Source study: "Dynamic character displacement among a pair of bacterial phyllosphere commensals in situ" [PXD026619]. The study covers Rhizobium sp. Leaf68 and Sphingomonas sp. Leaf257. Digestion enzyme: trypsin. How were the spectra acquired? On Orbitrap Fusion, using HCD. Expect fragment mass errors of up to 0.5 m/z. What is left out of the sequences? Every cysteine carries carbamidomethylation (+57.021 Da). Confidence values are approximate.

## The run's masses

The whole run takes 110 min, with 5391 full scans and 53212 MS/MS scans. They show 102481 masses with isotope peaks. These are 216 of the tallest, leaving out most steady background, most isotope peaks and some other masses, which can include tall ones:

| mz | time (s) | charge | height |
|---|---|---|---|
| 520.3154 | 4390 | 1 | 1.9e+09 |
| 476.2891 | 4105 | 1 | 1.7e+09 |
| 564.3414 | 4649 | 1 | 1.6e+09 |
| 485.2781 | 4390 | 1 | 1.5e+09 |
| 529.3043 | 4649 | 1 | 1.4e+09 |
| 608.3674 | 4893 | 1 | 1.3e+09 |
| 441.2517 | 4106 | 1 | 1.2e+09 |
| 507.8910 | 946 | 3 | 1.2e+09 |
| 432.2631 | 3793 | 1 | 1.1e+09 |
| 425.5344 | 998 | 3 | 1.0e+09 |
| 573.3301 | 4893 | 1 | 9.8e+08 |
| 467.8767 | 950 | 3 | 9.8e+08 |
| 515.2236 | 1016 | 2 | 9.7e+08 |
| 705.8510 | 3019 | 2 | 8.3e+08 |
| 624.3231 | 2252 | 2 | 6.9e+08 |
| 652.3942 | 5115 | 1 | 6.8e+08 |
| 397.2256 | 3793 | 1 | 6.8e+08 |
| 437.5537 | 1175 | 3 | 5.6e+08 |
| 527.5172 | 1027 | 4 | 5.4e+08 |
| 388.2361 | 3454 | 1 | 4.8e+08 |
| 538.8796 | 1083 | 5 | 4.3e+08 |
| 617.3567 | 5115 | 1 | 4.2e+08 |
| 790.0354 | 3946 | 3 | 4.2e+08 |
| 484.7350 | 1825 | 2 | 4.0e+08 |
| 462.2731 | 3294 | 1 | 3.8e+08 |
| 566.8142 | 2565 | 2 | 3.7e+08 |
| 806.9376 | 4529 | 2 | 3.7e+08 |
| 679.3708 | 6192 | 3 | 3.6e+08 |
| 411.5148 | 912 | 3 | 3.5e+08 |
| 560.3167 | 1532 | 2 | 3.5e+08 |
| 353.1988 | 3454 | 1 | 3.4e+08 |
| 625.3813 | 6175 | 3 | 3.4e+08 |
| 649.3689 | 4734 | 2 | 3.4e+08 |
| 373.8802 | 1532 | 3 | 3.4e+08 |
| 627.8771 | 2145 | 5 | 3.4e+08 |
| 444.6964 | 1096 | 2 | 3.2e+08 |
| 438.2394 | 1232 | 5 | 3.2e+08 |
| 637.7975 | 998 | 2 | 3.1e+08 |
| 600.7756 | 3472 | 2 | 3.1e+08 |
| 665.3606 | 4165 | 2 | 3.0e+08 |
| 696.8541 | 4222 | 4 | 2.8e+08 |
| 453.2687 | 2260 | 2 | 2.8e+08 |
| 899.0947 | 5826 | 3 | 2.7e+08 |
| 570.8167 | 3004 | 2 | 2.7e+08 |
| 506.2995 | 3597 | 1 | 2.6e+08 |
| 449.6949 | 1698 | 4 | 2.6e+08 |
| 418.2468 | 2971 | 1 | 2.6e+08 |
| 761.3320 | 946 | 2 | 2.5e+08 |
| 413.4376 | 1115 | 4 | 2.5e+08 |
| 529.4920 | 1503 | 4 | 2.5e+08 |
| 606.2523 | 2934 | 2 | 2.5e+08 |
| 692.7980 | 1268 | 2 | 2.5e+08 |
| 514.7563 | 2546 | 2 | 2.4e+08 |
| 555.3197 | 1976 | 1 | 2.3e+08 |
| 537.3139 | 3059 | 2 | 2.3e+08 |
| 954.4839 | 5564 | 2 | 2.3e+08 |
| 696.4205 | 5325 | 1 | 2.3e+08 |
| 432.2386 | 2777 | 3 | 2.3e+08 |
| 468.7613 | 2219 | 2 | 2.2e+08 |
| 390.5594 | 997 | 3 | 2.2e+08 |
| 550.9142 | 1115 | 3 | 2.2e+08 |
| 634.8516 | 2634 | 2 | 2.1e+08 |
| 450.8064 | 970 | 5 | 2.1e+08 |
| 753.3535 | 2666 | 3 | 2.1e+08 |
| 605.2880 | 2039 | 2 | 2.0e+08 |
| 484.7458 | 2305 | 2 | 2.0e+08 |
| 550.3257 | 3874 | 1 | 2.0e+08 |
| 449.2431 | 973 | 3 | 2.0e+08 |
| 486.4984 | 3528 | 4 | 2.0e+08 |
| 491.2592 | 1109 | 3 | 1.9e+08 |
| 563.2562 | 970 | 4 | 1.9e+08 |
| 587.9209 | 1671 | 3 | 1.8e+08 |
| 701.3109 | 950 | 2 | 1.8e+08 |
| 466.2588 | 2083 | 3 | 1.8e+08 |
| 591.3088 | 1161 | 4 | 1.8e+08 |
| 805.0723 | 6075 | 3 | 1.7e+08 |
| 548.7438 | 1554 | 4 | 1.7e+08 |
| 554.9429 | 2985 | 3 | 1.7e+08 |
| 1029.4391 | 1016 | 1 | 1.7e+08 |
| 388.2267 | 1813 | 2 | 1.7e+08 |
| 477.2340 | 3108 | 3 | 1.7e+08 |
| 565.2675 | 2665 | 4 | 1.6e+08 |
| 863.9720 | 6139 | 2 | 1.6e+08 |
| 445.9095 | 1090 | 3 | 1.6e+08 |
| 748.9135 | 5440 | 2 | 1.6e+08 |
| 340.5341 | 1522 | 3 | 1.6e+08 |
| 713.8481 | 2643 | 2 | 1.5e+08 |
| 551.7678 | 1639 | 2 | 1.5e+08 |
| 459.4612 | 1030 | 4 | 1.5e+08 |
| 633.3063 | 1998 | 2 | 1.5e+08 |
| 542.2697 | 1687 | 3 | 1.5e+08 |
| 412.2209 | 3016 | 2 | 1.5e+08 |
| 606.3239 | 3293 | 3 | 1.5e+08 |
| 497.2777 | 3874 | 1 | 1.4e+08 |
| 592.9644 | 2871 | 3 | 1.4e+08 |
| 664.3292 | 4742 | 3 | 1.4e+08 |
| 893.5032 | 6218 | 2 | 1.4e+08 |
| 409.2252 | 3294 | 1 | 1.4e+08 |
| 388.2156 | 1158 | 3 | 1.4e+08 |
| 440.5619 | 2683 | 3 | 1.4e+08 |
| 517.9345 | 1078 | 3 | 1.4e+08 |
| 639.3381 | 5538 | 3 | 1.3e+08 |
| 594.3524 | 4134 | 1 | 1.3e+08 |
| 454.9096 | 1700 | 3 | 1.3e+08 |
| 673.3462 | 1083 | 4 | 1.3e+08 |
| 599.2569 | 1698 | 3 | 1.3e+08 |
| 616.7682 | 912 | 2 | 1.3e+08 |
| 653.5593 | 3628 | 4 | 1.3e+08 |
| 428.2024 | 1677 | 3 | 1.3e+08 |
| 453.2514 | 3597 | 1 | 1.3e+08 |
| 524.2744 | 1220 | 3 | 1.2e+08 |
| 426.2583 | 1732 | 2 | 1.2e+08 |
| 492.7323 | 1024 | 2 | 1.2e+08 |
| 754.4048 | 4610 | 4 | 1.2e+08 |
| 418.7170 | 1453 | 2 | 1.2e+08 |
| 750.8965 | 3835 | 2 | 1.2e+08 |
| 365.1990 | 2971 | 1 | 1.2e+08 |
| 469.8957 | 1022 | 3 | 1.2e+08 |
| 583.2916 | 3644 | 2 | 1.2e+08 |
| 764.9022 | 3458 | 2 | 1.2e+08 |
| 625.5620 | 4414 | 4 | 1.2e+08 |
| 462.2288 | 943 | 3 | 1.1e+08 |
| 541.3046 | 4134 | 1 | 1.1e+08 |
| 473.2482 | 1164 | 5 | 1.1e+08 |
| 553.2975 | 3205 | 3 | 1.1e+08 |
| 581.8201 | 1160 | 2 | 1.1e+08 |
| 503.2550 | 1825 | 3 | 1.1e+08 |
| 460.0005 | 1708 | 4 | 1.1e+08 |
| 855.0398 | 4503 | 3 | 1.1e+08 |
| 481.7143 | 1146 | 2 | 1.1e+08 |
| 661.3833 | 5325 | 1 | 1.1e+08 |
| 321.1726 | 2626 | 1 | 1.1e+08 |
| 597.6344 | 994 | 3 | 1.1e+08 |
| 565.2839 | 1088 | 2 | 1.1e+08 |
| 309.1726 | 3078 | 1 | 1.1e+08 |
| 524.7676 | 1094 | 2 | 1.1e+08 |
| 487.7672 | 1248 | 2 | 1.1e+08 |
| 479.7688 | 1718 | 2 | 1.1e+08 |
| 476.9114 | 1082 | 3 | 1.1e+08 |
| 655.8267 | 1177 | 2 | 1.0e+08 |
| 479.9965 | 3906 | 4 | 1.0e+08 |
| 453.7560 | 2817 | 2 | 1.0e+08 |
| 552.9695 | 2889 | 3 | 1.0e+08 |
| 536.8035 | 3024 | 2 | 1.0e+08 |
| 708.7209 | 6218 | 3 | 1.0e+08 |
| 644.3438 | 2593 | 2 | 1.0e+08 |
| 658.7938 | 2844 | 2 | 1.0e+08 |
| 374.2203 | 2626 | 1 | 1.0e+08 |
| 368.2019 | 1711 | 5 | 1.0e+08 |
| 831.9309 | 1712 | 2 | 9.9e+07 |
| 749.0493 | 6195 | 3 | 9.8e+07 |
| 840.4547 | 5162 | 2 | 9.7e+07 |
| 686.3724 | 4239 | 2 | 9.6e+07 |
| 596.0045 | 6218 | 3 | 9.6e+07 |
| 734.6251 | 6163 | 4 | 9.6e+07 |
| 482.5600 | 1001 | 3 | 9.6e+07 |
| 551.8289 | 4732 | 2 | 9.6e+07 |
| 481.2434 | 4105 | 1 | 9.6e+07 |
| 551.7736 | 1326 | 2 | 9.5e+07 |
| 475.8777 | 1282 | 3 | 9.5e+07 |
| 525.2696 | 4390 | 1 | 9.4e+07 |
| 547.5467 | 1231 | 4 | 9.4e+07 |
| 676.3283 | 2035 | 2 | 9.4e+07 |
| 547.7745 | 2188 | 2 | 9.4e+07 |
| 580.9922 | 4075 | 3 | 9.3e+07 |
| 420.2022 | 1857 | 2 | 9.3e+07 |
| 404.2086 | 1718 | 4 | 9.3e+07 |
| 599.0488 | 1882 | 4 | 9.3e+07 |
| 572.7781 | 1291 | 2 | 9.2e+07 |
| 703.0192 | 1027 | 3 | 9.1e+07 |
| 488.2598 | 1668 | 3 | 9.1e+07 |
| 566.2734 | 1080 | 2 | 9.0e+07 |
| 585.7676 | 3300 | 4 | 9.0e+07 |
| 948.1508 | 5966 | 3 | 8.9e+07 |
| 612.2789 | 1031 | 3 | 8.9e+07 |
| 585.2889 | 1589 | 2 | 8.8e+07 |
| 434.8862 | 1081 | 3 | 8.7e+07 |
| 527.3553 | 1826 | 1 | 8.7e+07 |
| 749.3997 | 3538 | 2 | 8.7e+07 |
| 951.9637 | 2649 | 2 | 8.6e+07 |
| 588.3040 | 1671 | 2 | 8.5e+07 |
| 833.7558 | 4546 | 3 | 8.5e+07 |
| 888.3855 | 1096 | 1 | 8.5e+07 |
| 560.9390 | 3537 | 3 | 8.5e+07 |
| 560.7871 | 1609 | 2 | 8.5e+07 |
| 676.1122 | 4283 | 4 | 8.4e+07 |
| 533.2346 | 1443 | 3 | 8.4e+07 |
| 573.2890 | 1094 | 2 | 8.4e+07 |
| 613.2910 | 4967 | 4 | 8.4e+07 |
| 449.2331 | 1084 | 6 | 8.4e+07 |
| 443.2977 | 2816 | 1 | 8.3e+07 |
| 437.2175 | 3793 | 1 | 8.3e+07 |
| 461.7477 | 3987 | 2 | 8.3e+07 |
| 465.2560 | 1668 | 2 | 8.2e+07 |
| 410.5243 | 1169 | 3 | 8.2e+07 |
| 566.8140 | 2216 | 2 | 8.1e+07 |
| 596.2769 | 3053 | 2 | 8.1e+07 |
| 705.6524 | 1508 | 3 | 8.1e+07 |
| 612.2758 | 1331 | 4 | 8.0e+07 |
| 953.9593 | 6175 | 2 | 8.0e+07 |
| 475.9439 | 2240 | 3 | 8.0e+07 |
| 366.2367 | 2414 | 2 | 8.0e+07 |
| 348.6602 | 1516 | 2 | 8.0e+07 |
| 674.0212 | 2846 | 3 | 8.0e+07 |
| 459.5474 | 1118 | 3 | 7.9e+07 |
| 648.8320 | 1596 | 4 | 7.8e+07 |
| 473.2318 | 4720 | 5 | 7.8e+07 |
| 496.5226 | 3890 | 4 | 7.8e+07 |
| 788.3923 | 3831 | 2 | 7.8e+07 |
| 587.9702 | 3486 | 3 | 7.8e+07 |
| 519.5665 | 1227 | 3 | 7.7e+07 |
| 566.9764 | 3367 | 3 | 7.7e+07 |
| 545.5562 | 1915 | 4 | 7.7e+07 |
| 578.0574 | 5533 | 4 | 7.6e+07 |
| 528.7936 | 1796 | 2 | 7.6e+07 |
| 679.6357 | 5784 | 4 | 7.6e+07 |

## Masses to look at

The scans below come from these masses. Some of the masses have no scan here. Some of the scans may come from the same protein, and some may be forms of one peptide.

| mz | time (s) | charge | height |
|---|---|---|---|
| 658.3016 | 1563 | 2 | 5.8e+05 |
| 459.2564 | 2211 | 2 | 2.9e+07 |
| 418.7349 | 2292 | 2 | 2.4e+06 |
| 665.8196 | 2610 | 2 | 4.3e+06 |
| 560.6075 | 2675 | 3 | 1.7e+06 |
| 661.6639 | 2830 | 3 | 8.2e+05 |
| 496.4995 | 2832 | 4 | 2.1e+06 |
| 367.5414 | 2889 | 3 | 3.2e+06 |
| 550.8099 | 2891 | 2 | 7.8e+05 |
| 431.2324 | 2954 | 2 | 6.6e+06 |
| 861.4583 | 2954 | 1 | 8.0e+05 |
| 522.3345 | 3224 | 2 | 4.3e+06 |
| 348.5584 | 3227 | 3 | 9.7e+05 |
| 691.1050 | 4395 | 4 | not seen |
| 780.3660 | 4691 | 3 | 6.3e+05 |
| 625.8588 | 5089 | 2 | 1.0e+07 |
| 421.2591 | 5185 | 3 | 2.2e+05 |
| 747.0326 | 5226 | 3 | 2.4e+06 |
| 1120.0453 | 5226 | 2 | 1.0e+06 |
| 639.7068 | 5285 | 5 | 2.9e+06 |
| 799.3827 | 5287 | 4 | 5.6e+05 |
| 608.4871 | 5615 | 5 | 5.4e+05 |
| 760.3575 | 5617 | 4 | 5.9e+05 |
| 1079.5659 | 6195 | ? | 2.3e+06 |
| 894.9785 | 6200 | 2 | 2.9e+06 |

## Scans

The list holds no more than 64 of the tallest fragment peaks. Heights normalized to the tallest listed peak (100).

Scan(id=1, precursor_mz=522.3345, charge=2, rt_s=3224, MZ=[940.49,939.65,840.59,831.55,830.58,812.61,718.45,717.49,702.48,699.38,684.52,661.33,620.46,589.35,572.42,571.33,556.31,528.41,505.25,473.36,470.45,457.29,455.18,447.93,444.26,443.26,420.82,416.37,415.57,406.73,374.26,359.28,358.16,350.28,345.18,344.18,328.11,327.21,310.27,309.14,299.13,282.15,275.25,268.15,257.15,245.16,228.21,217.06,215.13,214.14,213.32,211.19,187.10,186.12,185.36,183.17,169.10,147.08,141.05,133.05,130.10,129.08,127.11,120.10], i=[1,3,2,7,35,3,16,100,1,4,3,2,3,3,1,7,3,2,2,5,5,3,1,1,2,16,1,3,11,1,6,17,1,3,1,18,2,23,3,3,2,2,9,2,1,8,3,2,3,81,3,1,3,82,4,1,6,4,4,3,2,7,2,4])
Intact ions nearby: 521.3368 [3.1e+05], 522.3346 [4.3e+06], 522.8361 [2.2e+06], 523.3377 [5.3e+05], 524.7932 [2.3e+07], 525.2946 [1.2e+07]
Peak annotations:
y(1): 147.08
y(2): 275.25
y(3): 374.26
y(4): 473.36
y(5): 620.46
y(6): 717.49
y(6)++: 359.28
y(7): 830.58
y(7)++: 415.57
b(2): 214.14
b(3): 327.21
b(5): 571.33
y(1)-H2O: 129.08
b(3)-H2O: 309.14
b(3)-NH3: 310.27
a(2): 186.12
F immonium: 120.10
b(5) isotope: 572.42
y(6) isotope: 718.45
y(7) isotope: 831.55
Peptide candidates:
* NVIPFVVKK [99%]

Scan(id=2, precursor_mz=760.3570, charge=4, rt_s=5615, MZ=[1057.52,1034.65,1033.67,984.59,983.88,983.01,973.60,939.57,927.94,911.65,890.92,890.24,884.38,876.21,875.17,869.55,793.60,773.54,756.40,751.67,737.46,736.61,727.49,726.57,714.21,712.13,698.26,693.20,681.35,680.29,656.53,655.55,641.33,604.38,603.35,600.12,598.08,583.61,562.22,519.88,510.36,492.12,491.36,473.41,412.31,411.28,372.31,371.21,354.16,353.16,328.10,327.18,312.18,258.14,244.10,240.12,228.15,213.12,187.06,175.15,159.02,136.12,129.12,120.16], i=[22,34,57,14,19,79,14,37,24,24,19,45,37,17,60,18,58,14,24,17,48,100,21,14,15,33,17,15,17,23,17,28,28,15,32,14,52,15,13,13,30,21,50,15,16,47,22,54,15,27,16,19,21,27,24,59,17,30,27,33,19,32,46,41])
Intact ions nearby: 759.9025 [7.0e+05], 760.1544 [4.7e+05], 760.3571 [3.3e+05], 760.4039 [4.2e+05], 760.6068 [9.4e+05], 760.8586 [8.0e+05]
Peak annotations:
y(1): 175.15
y(2): 312.18
y(3): 411.28
y(4): 510.36
y(5): 641.33
y(6): 756.40
y(7): 869.55
y(9): 1057.52
y(12)++: 712.13
y(13)++: 793.60
y(14)++: 875.17
y(15)++: 939.57
y(16)++: 983.01
y(17)++: 1033.67
y(22)+++: 890.24
y(23)+++: 927.94
b(2): 258.14
b(3): 371.21
b(6): 698.26
b(8): 973.60
b(12)++: 727.49
b(2)-H2O: 240.12
b(6)-H2O or b(17)+++: 680.29
F immonium: 120.16
Y immonium: 136.12
y(3) isotope: 412.31
Peptide candidates:
* EKLPDDFQTSEYYLDHGMLDMVVHR [99%]

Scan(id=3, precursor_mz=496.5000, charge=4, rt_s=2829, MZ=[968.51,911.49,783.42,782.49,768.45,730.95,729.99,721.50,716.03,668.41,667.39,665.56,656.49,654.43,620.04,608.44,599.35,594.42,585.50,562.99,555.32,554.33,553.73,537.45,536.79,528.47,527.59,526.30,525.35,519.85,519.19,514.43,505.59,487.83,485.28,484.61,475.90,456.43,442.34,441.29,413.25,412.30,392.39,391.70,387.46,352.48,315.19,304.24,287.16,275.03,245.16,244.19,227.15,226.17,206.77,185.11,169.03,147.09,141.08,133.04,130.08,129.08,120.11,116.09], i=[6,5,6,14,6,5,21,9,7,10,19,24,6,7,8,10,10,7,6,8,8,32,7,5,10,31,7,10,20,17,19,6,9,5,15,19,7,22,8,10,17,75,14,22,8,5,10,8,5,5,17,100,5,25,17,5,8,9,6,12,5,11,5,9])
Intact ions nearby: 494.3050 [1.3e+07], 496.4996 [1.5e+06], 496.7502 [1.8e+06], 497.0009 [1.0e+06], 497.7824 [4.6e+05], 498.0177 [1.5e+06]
Peak annotations:
y(1): 147.09
y(2): 244.19
y(3): 315.19
y(4): 412.30
y(4)++: 206.77
y(5): 525.35
y(6): 654.43
y(7): 768.45
y(10)++: 536.79
b(2): 304.24
b(3): 441.29
b(4): 554.33
b(5): 667.39
b(6): 782.49
b(6)++: 391.70
b(7): 911.49
b(8): 968.51
b(9)++: 528.47
b(10)++: 608.44
b(11)++: 665.56
b(12)++: 729.99
y(1)-H2O: 129.08
y(2)-H2O: 226.17
b(2)-NH3: 287.16
b(8)-H2O++: 475.90
b(10)-H2O++: 599.35
b(11)-H2O++: 656.49
b(7)++ or y(8)-NH3++: 456.43
b(4) isotope: 555.32
b(5) isotope: 668.41
b(6) isotope: 783.42
Peptide candidates:
* FRHLLDEGSCNELPAPK [99%]

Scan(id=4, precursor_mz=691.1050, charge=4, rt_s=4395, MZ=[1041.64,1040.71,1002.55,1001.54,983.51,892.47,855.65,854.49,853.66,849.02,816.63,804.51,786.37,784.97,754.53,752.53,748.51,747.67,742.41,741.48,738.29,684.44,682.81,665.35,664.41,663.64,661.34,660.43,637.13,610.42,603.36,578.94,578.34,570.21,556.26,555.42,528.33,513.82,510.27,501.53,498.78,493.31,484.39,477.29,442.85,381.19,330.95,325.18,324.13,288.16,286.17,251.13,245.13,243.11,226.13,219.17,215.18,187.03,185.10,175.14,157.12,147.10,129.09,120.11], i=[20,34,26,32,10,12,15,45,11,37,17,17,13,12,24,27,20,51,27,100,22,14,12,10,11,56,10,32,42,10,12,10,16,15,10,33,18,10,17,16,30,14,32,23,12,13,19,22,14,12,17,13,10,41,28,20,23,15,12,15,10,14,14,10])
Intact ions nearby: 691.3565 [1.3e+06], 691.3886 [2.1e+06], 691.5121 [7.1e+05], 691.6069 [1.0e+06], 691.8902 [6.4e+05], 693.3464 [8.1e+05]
Peak annotations:
y(1): 175.14
y(5): 660.43
y(5)++: 330.95
y(8): 1001.54
y(8)++: 501.53
y(11)++: 663.64
y(13)++: 747.67
y(13)+++: 498.78
b(2): 251.13
b(7): 752.53
b(9)++: 513.82
b(10)++: 578.34
y(1)-H2O: 157.12
y(8)-H2O: 983.51
F immonium: 120.11
y(5) isotope: 661.34
Peptide candidates:
* HLLDEGSCNELPAPKVPEDPLKFR [99%]

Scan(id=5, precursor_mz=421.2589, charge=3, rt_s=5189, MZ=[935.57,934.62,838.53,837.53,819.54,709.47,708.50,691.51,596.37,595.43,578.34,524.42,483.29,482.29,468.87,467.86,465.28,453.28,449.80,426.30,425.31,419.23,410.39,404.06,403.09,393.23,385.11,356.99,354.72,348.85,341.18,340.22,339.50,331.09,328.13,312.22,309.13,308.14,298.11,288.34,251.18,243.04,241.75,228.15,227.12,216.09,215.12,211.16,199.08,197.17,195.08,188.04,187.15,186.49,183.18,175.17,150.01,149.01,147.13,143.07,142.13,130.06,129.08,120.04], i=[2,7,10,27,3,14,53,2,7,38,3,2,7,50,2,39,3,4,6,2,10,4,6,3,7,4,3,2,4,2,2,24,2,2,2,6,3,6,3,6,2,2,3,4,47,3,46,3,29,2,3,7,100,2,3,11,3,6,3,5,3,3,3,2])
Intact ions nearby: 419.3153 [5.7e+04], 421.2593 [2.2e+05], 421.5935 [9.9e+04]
Peak annotations:
y(1): 175.17
y(2): 288.34
y(4): 482.29
y(5): 595.43
y(5)+++: 199.08
y(6): 708.50
y(8): 934.62
y(8)++: 467.86
b(2): 215.12
y(4)-NH3: 465.28
y(6)-NH3: 691.51
b(2)-H2O: 197.17
a(2): 187.15
y(3) or b(4): 425.31
y(7) or b(8): 837.53
y(4) isotope: 483.29
y(5) isotope: 596.37
y(6) isotope: 709.47
y(8) isotope: 935.57
Peptide candidates:
* TLIPELIGHLR [99%]

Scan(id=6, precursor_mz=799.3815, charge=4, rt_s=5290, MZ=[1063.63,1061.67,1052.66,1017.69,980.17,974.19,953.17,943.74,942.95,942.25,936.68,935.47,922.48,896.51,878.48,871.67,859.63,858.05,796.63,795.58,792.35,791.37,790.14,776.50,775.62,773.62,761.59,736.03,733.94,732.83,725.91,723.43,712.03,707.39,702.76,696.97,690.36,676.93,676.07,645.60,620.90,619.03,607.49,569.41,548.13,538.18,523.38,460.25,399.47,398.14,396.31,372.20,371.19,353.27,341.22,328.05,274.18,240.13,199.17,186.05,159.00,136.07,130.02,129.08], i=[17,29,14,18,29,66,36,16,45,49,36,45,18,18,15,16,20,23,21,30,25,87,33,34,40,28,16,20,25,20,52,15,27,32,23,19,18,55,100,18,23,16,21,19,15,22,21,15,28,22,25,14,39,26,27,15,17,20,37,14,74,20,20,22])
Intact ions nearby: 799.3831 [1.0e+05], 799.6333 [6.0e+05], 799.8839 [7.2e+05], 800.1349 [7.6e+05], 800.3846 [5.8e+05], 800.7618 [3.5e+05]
Against scan 2, this peptide measures about 156.10 Da heavier. The peaks in common include that scan's b(3). Moved by the same mass, divided by the ion's charge: scan 2's y(12)++ to 790.14 (y(13)++ here), y(14)++ to 953.17 (y(15)++ here), y(15)++ to 1017.69 (y(16)++ here), y(22)+++ to 942.25 (y(23)+++ here).
Peak annotations:
y(6)++: 399.47
y(10)++: 607.49
y(11)++: 676.07
y(13)++: 790.14
y(15)++: 953.17
y(16)++: 1017.69
y(23)+++: 942.25
b(3): 371.19
b(3)++: 186.05
b(2)-H2O: 240.13
b(3)-H2O: 353.27
y(14)++ or y(21)+++: 871.67
Y immonium: 136.07
b(3) isotope: 372.20
Peptide candidates:
* EKLPDDFQTSEYYLDHGMLDMVVHRR [90%]

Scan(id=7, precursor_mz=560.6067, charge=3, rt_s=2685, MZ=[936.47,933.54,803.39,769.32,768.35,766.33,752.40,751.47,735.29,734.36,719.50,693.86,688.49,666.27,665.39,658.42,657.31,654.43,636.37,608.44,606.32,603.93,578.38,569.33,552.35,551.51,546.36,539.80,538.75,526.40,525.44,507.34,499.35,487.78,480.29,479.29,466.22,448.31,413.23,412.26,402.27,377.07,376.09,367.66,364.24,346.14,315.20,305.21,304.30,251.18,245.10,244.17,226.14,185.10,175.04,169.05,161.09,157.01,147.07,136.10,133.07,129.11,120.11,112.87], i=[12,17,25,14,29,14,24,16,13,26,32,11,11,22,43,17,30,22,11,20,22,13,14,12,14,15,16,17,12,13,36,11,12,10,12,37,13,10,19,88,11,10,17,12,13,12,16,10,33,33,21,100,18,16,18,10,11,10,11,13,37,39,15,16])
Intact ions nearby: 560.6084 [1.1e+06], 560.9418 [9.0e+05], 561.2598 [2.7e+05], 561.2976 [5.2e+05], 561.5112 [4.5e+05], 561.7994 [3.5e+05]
Compared with scan 3, this peptide measures about 303.17 Da lighter. Shared peaks include that scan's y(1), y(2), y(3), y(4), y(5) and y(6). Shifted by that mass, divided by the ion's charge: scan 3's b(4) to 251.18 (b(2) here), b(5) to 364.24 (b(3) here), b(6) to 479.29 (b(4) here), b(8) to 665.39 (b(6) here), b(12)++ to 578.38 (b(10)++ here).
Peak annotations:
y(1): 147.07
y(2): 244.17
y(3): 315.20
y(4): 412.26
y(5): 525.44
y(6): 654.43
b(2): 251.18
b(3): 364.24
b(4): 479.29
b(6): 665.39
b(7): 752.40
b(10)++: 578.38
y(1)-H2O: 129.11
y(5)-H2O: 507.34
y(6)-H2O: 636.37
y(7)-NH3: 751.47
b(7)-H2O: 734.36
y(4) isotope: 413.23
b(4) isotope: 480.29
y(5) isotope: 526.40
b(6) isotope: 666.27
b(7)-H2O isotope: 735.29
Peptide candidates:
* HLLDEGSCNELPAPK [99%]

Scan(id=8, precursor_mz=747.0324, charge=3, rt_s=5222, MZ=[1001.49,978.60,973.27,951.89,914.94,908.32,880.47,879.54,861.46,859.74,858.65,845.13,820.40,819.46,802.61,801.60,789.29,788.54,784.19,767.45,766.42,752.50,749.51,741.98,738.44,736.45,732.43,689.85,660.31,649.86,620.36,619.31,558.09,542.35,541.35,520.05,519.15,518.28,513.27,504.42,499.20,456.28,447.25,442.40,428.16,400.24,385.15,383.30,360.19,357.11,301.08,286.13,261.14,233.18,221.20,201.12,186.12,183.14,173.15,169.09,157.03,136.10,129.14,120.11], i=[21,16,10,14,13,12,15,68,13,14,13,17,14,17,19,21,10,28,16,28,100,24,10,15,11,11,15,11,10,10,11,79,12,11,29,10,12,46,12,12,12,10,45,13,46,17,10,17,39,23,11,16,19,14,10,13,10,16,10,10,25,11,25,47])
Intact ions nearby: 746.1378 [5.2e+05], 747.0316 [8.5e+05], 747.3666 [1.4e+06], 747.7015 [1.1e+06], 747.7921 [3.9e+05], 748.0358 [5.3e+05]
Peak annotations:
y(4): 360.19
y(5): 447.25
y(6): 518.28
y(7): 619.31
y(8): 766.42
y(9): 879.54
y(10): 978.60
b(3): 286.13
b(4): 357.11
b(5): 428.16
b(6): 541.35
b(10): 1001.49
a(2): 129.14
a(5): 400.24
a(6): 513.27
b(2) or y(1)-H2O: 157.03
b(16)++ or y(9)-H2O: 861.46
F immonium: 120.11
Y immonium: 136.10
y(6) isotope: 519.15
b(6) isotope: 542.35
y(7) isotope: 620.36
y(8) isotope: 767.45
y(9) isotope: 880.47
Peptide candidates:
* GVEAAIADNCPYVIFTASGGAR [99%]

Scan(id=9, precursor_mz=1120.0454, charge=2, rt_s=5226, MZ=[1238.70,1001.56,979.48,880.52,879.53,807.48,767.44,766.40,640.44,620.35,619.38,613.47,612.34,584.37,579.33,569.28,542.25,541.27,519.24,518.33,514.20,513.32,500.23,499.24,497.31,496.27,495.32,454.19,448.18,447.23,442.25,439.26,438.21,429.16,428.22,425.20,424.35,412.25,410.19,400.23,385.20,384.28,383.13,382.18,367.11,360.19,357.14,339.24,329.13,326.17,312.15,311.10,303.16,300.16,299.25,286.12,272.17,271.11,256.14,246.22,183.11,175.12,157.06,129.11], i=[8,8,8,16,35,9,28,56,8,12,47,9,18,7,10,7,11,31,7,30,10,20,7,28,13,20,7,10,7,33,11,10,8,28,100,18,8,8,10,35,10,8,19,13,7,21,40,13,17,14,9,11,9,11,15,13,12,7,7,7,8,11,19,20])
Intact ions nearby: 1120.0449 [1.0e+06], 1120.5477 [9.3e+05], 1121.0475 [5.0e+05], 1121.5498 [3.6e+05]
Same neutral mass as scan 8, at another charge and at about the same time. Shared peaks include that scan's b(6), b(10), y(4), y(5), y(6), y(7), y(8) and y(9).
Peak annotations:
y(1): 175.12
y(2): 246.22
y(3): 303.16
y(4): 360.19
y(5): 447.23
y(6): 518.33
y(7): 619.38
y(8): 766.40
y(9): 879.53
y(12): 1238.70
b(2): 157.06
b(3): 286.12
b(4): 357.14
b(5): 428.22
b(6): 541.27
b(7): 612.34
b(10): 1001.56
b(4)-H2O: 339.24
b(5)-H2O: 410.19
a(2): 129.11
a(4): 329.13
a(5): 400.23
a(6): 513.32
a(7): 584.37
b(5) isotope: 429.16
y(5) isotope: 448.18
y(6) isotope: 519.24
b(6) isotope: 542.25
b(7) isotope: 613.47
y(7) isotope: 620.35
y(8) isotope: 767.44
y(9) isotope: 880.52
Peptide candidates:
* GVEAAIADNCPYVIFTASGGAR [99%]

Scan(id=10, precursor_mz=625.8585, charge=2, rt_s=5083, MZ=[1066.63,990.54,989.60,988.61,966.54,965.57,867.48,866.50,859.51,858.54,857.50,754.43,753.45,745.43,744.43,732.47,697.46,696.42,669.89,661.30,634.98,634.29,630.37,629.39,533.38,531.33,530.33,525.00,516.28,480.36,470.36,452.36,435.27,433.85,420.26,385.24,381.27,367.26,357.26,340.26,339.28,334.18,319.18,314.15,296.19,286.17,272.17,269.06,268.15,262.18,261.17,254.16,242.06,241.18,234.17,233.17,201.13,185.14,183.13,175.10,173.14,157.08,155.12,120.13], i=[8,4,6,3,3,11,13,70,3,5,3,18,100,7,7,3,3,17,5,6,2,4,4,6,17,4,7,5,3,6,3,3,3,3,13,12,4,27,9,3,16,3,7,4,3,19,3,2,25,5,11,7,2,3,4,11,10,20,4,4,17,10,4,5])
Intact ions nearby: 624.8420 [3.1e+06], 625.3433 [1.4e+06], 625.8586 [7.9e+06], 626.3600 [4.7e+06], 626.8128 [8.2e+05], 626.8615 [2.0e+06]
Peak annotations:
y(1): 175.10
y(2): 262.18
y(3): 319.18
y(4): 420.26
y(5): 533.38
y(6): 696.42
y(7): 753.45
y(8): 866.50
y(8)++: 433.85
y(9): 965.57
y(10): 1066.63
b(2): 185.14
b(3): 286.17
b(4): 385.24
b(10): 989.60
y(5)-NH3: 516.28
b(3)-H2O: 268.15
b(4)-H2O: 367.26
b(5)-H2O: 480.36
a(4): 357.26
a(5): 470.36
a(2) or y(1)-H2O: 157.08
y(6) isotope: 697.46
y(7) isotope: 754.43
y(8) isotope: 867.48
y(9) isotope: 966.54
b(10) isotope: 990.54
Peptide candidates:
* LATVIGYLTGSR [99%]

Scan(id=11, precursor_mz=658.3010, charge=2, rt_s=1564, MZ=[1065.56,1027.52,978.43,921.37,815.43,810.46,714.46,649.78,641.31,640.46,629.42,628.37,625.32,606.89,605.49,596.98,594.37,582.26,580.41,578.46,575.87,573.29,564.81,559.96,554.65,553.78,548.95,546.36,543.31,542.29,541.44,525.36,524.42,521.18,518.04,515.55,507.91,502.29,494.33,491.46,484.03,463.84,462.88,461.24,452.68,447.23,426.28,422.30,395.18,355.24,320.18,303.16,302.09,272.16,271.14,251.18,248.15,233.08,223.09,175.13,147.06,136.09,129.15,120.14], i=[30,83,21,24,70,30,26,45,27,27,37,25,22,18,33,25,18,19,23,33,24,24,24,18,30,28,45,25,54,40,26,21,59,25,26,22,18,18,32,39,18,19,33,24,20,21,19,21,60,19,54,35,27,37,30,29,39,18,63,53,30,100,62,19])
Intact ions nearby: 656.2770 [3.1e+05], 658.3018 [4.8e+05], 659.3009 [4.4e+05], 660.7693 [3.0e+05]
Peak annotations:
y(1): 147.06
y(2): 248.15
y(3): 395.18
y(4): 494.33
y(5): 625.32
y(7): 810.46
y(9): 1027.52
y(10)++: 578.46
b(8): 921.37
b(8)++: 461.24
y(1)-H2O: 129.15
b(2)-H2O: 271.14
b(2)-NH3: 272.16
F immonium: 120.14
Peptide candidates:
* CKGCGQMVFTK [99%]

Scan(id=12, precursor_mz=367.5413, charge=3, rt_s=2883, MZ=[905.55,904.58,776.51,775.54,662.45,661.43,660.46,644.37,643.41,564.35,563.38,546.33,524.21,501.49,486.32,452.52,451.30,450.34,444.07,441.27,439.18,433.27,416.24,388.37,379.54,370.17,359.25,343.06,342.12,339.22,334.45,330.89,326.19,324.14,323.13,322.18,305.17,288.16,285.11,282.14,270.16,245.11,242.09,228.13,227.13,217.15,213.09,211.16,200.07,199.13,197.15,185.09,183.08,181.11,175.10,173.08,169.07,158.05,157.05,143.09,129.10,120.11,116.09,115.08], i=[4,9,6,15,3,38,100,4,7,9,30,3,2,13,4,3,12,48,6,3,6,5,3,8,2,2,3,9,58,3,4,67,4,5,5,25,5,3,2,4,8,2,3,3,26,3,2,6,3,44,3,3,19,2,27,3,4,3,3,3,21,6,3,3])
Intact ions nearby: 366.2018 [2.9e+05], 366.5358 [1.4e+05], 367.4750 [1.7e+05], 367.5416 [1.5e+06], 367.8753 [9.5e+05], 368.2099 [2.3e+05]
Relative to scan 4, the neutral mass is about 1660.79 Da lighter. Recurring here: that scan's y(1), y(5), y(5)++ and y(8)++.
Peak annotations:
y(1): 175.10
y(2): 322.18
y(3): 450.34
y(4): 563.38
y(5): 660.46
y(5)++: 330.89
y(6): 775.54
y(6)++: 388.37
y(7): 904.58
y(8)++: 501.49
b(2): 197.15
b(4): 441.27
y(2)-NH3: 305.17
y(3)-NH3: 433.27
F immonium: 120.11
y(3) isotope: 451.30
y(4) isotope: 564.35
y(5) isotope: 661.43
y(6) isotope: 776.51
y(7) isotope: 905.55
Peptide candidates:
* VPEDPLKFR [99%]

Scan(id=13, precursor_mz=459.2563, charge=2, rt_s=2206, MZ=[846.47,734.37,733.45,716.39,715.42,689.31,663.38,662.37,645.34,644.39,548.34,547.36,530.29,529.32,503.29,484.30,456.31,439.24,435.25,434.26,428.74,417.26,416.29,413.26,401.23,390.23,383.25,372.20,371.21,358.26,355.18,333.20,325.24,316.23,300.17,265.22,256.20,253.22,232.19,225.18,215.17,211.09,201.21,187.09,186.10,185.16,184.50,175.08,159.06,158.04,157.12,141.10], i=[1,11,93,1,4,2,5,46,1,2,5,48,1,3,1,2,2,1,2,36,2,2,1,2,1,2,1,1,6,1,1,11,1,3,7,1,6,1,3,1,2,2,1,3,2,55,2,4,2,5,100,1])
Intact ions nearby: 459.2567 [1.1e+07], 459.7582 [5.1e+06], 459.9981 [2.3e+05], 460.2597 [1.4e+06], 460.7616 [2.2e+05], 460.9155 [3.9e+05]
Peak annotations:
y(1): 175.08
y(5): 547.36
y(6): 662.37
y(7): 733.45
b(2): 185.16
b(3): 256.20
b(4): 371.21
y(6)-H2O: 644.39
a(2): 157.12
b(4) isotope: 372.20
y(5) isotope: 548.34
y(6) isotope: 663.38
y(7) isotope: 734.37
Peptide candidates:
* ALADGTTLR [70%]
* ALADTAISR [25%]
More than one peptide fits the precursor and some of the fragments.

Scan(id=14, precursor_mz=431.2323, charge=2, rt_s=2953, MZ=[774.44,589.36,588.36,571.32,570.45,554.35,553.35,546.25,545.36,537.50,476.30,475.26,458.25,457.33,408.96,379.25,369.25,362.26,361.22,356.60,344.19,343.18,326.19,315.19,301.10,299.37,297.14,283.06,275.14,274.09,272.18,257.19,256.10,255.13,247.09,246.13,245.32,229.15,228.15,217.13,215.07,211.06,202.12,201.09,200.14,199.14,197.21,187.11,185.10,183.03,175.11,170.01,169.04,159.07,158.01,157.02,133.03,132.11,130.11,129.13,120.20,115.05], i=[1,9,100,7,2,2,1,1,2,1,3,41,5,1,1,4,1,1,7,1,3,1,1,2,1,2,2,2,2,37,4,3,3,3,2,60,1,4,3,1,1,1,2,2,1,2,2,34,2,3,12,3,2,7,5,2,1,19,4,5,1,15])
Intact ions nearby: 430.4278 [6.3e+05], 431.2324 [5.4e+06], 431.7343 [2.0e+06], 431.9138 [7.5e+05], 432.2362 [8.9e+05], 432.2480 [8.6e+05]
Peak annotations:
y(1): 175.11
y(3): 361.22
y(4): 475.26
y(5): 588.36
y(1)-NH3: 158.01
y(3)-NH3: 344.19
y(4)-NH3: 458.25
b(2)-H2O: 256.10
a(2): 246.13
b(2) or y(2): 274.09
W immonium: 159.07
y(3) isotope: 362.26
y(4) isotope: 476.30
y(5) isotope: 589.36
Peptide candidates:
* SWLNSVR [99%]

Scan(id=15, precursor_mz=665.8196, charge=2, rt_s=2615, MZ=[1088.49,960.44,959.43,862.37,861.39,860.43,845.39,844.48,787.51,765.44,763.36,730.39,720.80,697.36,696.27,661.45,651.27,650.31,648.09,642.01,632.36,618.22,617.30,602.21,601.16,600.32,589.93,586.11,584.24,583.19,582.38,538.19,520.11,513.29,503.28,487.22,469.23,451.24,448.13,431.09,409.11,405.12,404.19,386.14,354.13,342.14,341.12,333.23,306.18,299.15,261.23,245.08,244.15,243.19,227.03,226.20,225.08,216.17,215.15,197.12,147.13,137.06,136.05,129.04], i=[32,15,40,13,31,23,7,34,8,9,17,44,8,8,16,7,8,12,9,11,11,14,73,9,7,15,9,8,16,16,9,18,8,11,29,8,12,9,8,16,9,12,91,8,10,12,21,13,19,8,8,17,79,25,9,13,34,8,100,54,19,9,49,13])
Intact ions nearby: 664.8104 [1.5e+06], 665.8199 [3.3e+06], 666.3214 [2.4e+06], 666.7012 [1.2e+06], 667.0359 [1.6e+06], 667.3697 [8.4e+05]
Peak annotations:
y(1): 147.13
y(2): 244.15
y(3): 404.19
y(4): 503.28
y(5): 617.30
y(6): 730.39
y(7): 844.48
y(8): 959.43
y(9): 1088.49
b(2): 243.19
b(4): 487.22
y(1)-H2O: 129.04
y(3)-H2O: 386.14
y(5)-NH3: 600.32
b(2)-H2O: 225.08
b(3)-H2O: 354.13
b(4)-H2O: 469.23
b(5)-H2O: 583.19
b(5)-NH3: 584.24
b(6)-H2O: 696.27
a(2): 215.15
y(3) isotope: 405.12
y(5) isotope: 618.22
b(6)-H2O isotope: 697.36
y(7) isotope: 845.39
y(8) isotope: 960.44
Peptide candidates:
* ELEDNLNVCPK [99%]

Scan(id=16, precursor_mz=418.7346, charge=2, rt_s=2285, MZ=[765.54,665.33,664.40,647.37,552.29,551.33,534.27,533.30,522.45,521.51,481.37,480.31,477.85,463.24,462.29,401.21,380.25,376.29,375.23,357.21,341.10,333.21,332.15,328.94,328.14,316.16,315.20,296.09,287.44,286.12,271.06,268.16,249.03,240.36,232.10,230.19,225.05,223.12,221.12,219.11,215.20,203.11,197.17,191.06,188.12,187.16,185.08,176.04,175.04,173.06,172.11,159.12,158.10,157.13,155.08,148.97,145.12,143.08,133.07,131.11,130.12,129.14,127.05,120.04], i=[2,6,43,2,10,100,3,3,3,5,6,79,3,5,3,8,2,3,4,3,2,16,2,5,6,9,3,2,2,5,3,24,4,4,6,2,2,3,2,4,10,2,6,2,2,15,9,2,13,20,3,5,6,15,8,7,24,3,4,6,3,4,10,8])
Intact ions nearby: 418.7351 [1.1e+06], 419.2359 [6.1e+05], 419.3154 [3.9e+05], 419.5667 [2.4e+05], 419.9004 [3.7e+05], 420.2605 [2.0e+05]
Peak annotations:
y(1): 175.04
y(2): 232.10
y(3): 333.21
y(4): 480.31
y(5): 551.33
y(6): 664.40
y(7): 765.54
b(2): 173.06
b(3): 286.12
b(4): 357.21
y(1)-H2O: 157.13
y(2)-NH3: 215.20
y(3)-H2O: 315.20
y(3)-NH3: 316.16
y(4)-H2O: 462.29
y(4)-NH3: 463.24
y(5)-H2O: 533.30
y(6)-NH3: 647.37
b(2)-H2O: 155.08
b(3)-H2O: 268.16
a(2): 145.12
F immonium: 120.04
y(4) isotope: 481.37
y(5) isotope: 552.29
y(6) isotope: 665.33
Peptide candidates:
* ATLAFTGR [99%]

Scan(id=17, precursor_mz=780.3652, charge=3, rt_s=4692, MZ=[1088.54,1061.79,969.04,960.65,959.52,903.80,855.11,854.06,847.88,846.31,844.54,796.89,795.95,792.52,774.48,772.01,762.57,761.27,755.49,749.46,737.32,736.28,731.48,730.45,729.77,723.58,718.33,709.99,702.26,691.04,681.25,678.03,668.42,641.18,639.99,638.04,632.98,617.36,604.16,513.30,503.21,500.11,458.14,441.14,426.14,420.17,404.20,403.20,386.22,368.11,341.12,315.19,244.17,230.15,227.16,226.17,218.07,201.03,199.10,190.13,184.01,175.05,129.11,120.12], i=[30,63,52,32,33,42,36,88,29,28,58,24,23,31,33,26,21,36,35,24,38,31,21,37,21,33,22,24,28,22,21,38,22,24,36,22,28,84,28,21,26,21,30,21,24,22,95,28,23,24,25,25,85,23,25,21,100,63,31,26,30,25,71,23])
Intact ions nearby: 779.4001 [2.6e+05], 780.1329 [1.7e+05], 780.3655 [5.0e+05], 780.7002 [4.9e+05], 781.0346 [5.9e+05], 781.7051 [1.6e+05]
Relative to scan 15, the neutral mass is about 1008.45 Da heavier. The peaks in common include scan 15's y(2), y(3), y(4), y(5), y(6), y(7), y(8) and y(9).
Peak annotations:
y(2): 244.17
y(3): 404.20
y(4): 503.21
y(5): 617.36
y(6): 730.45
y(7): 844.54
y(8): 959.52
y(9): 1088.54
y(12)++: 729.77
y(14)++: 854.06
y(15)++: 903.80
y(18)++: 1061.79
b(2): 218.07
b(4): 403.20
b(12)++: 691.04
y(1)-H2O: 129.11
y(2)-H2O: 226.17
y(2)-NH3: 227.16
a(2): 190.13
y(3)-H2O or b(4)-NH3: 386.22
parent-H2O+++: 774.48
F immonium: 120.12
y(6) isotope: 731.48
Peptide candidates:
* GCGQMVFTKELEDNLNVCPK [99%]

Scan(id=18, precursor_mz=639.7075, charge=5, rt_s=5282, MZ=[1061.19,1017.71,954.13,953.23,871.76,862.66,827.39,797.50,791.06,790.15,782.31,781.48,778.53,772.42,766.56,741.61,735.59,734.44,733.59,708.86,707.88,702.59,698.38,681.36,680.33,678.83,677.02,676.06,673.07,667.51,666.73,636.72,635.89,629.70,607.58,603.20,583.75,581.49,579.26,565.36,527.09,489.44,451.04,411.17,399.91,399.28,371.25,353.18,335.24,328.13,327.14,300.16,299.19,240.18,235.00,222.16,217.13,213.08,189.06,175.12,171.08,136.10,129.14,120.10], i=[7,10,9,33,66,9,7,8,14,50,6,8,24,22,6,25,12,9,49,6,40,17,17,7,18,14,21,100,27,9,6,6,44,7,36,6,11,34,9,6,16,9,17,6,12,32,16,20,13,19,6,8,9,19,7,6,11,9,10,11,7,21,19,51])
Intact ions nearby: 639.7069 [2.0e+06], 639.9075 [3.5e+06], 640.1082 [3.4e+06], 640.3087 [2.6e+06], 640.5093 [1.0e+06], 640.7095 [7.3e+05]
The same neutral mass as scan 6, at another charge and at about the same time. Shared peaks include scan 6's b(3), y(6)++, y(10)++, y(11)++, y(13)++, y(15)++ and y(16)++.
Peak annotations:
y(1): 175.12
y(6): 797.50
y(6)++: 399.28
y(10)++: 607.58
y(11)++: 676.06
y(12)++: 733.59
y(13)++: 790.15
y(13)+++: 527.09
y(15)++: 953.23
y(15)+++: 635.89
y(16)++: 1017.71
y(16)+++: 678.83
y(17)++: 1061.19
y(17)+++: 707.88
y(18)+++: 741.61
b(3): 371.25
b(6): 698.38
y(14)-H2O++: 862.66
b(2)-H2O: 240.18
b(3)-H2O: 353.18
b(5)-H2O: 565.36
b(10)++ or y(14)+++: 581.49
b(6)-H2O or b(17)+++: 680.33
y(14)++ or y(21)+++: 871.76
F immonium: 120.10
Y immonium: 136.10
Peptide candidates:
* EKLPDDFQTSEYYLDHGMLDMVVHRR [99%]

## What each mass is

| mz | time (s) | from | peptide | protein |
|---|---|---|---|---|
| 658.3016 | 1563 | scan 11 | CKGCGQMVFTK | accD |
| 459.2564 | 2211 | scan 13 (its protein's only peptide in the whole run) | ALADGTTLR (uncertain) | ileS, if the peptide is right (rests on one peptide) |
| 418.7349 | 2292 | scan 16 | ATLAFTGR | accD |
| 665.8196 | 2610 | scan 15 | ELEDNLNVCPK | accD |
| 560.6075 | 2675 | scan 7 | HLLDEGSCNELPAPK | accD |
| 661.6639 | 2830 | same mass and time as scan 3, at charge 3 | FRHLLDEGSCNELPAPK | accD |
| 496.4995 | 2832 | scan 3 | FRHLLDEGSCNELPAPK | accD |
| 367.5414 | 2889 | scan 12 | VPEDPLKFR | accD |
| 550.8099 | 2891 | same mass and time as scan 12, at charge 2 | VPEDPLKFR | accD |
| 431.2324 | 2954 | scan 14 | SWLNSVR | accD |
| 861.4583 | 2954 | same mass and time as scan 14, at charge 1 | SWLNSVR | accD |
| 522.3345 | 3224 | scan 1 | NVIPFVVKK | accD |
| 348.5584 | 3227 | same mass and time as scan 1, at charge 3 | NVIPFVVKK | accD |
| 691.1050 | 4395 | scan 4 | HLLDEGSCNELPAPKVPEDPLKFR | accD |
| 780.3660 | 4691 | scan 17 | GCGQMVFTKELEDNLNVCPK | accD |
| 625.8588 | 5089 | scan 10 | LATVIGYLTGSR | accD |
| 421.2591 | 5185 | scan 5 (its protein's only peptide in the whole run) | TLIPELIGHLR | scpA (rests on one peptide) |
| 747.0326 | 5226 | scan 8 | GVEAAIADNCPYVIFTASGGAR | accD |
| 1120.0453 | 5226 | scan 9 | GVEAAIADNCPYVIFTASGGAR | accD |
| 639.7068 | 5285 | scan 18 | EKLPDDFQTSEYYLDHGMLDMVVHRR | accD |
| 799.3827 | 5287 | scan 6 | EKLPDDFQTSEYYLDHGMLDMVVHRR | accD |
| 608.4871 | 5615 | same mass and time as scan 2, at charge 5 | EKLPDDFQTSEYYLDHGMLDMVVHR | accD |
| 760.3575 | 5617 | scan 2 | EKLPDDFQTSEYYLDHGMLDMVVHR | accD |
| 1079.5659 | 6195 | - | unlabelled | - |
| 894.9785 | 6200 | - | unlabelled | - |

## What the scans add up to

- Scans 1, 2, 3, 4, 6, 7, 8, 9, 10, 11, 12, 14, 15, 16, 17 and 18: 14 peptides of Acetyl-coenzyme A carboxylase carboxyl transferase subunit beta (accD, A0ABU5LLG2, Sphingomonas sanguinis). These scans cover residues 2-17, 27-48, 61-86, 145-166, 223-230, 239-264 and 270-281 of its 284 residues.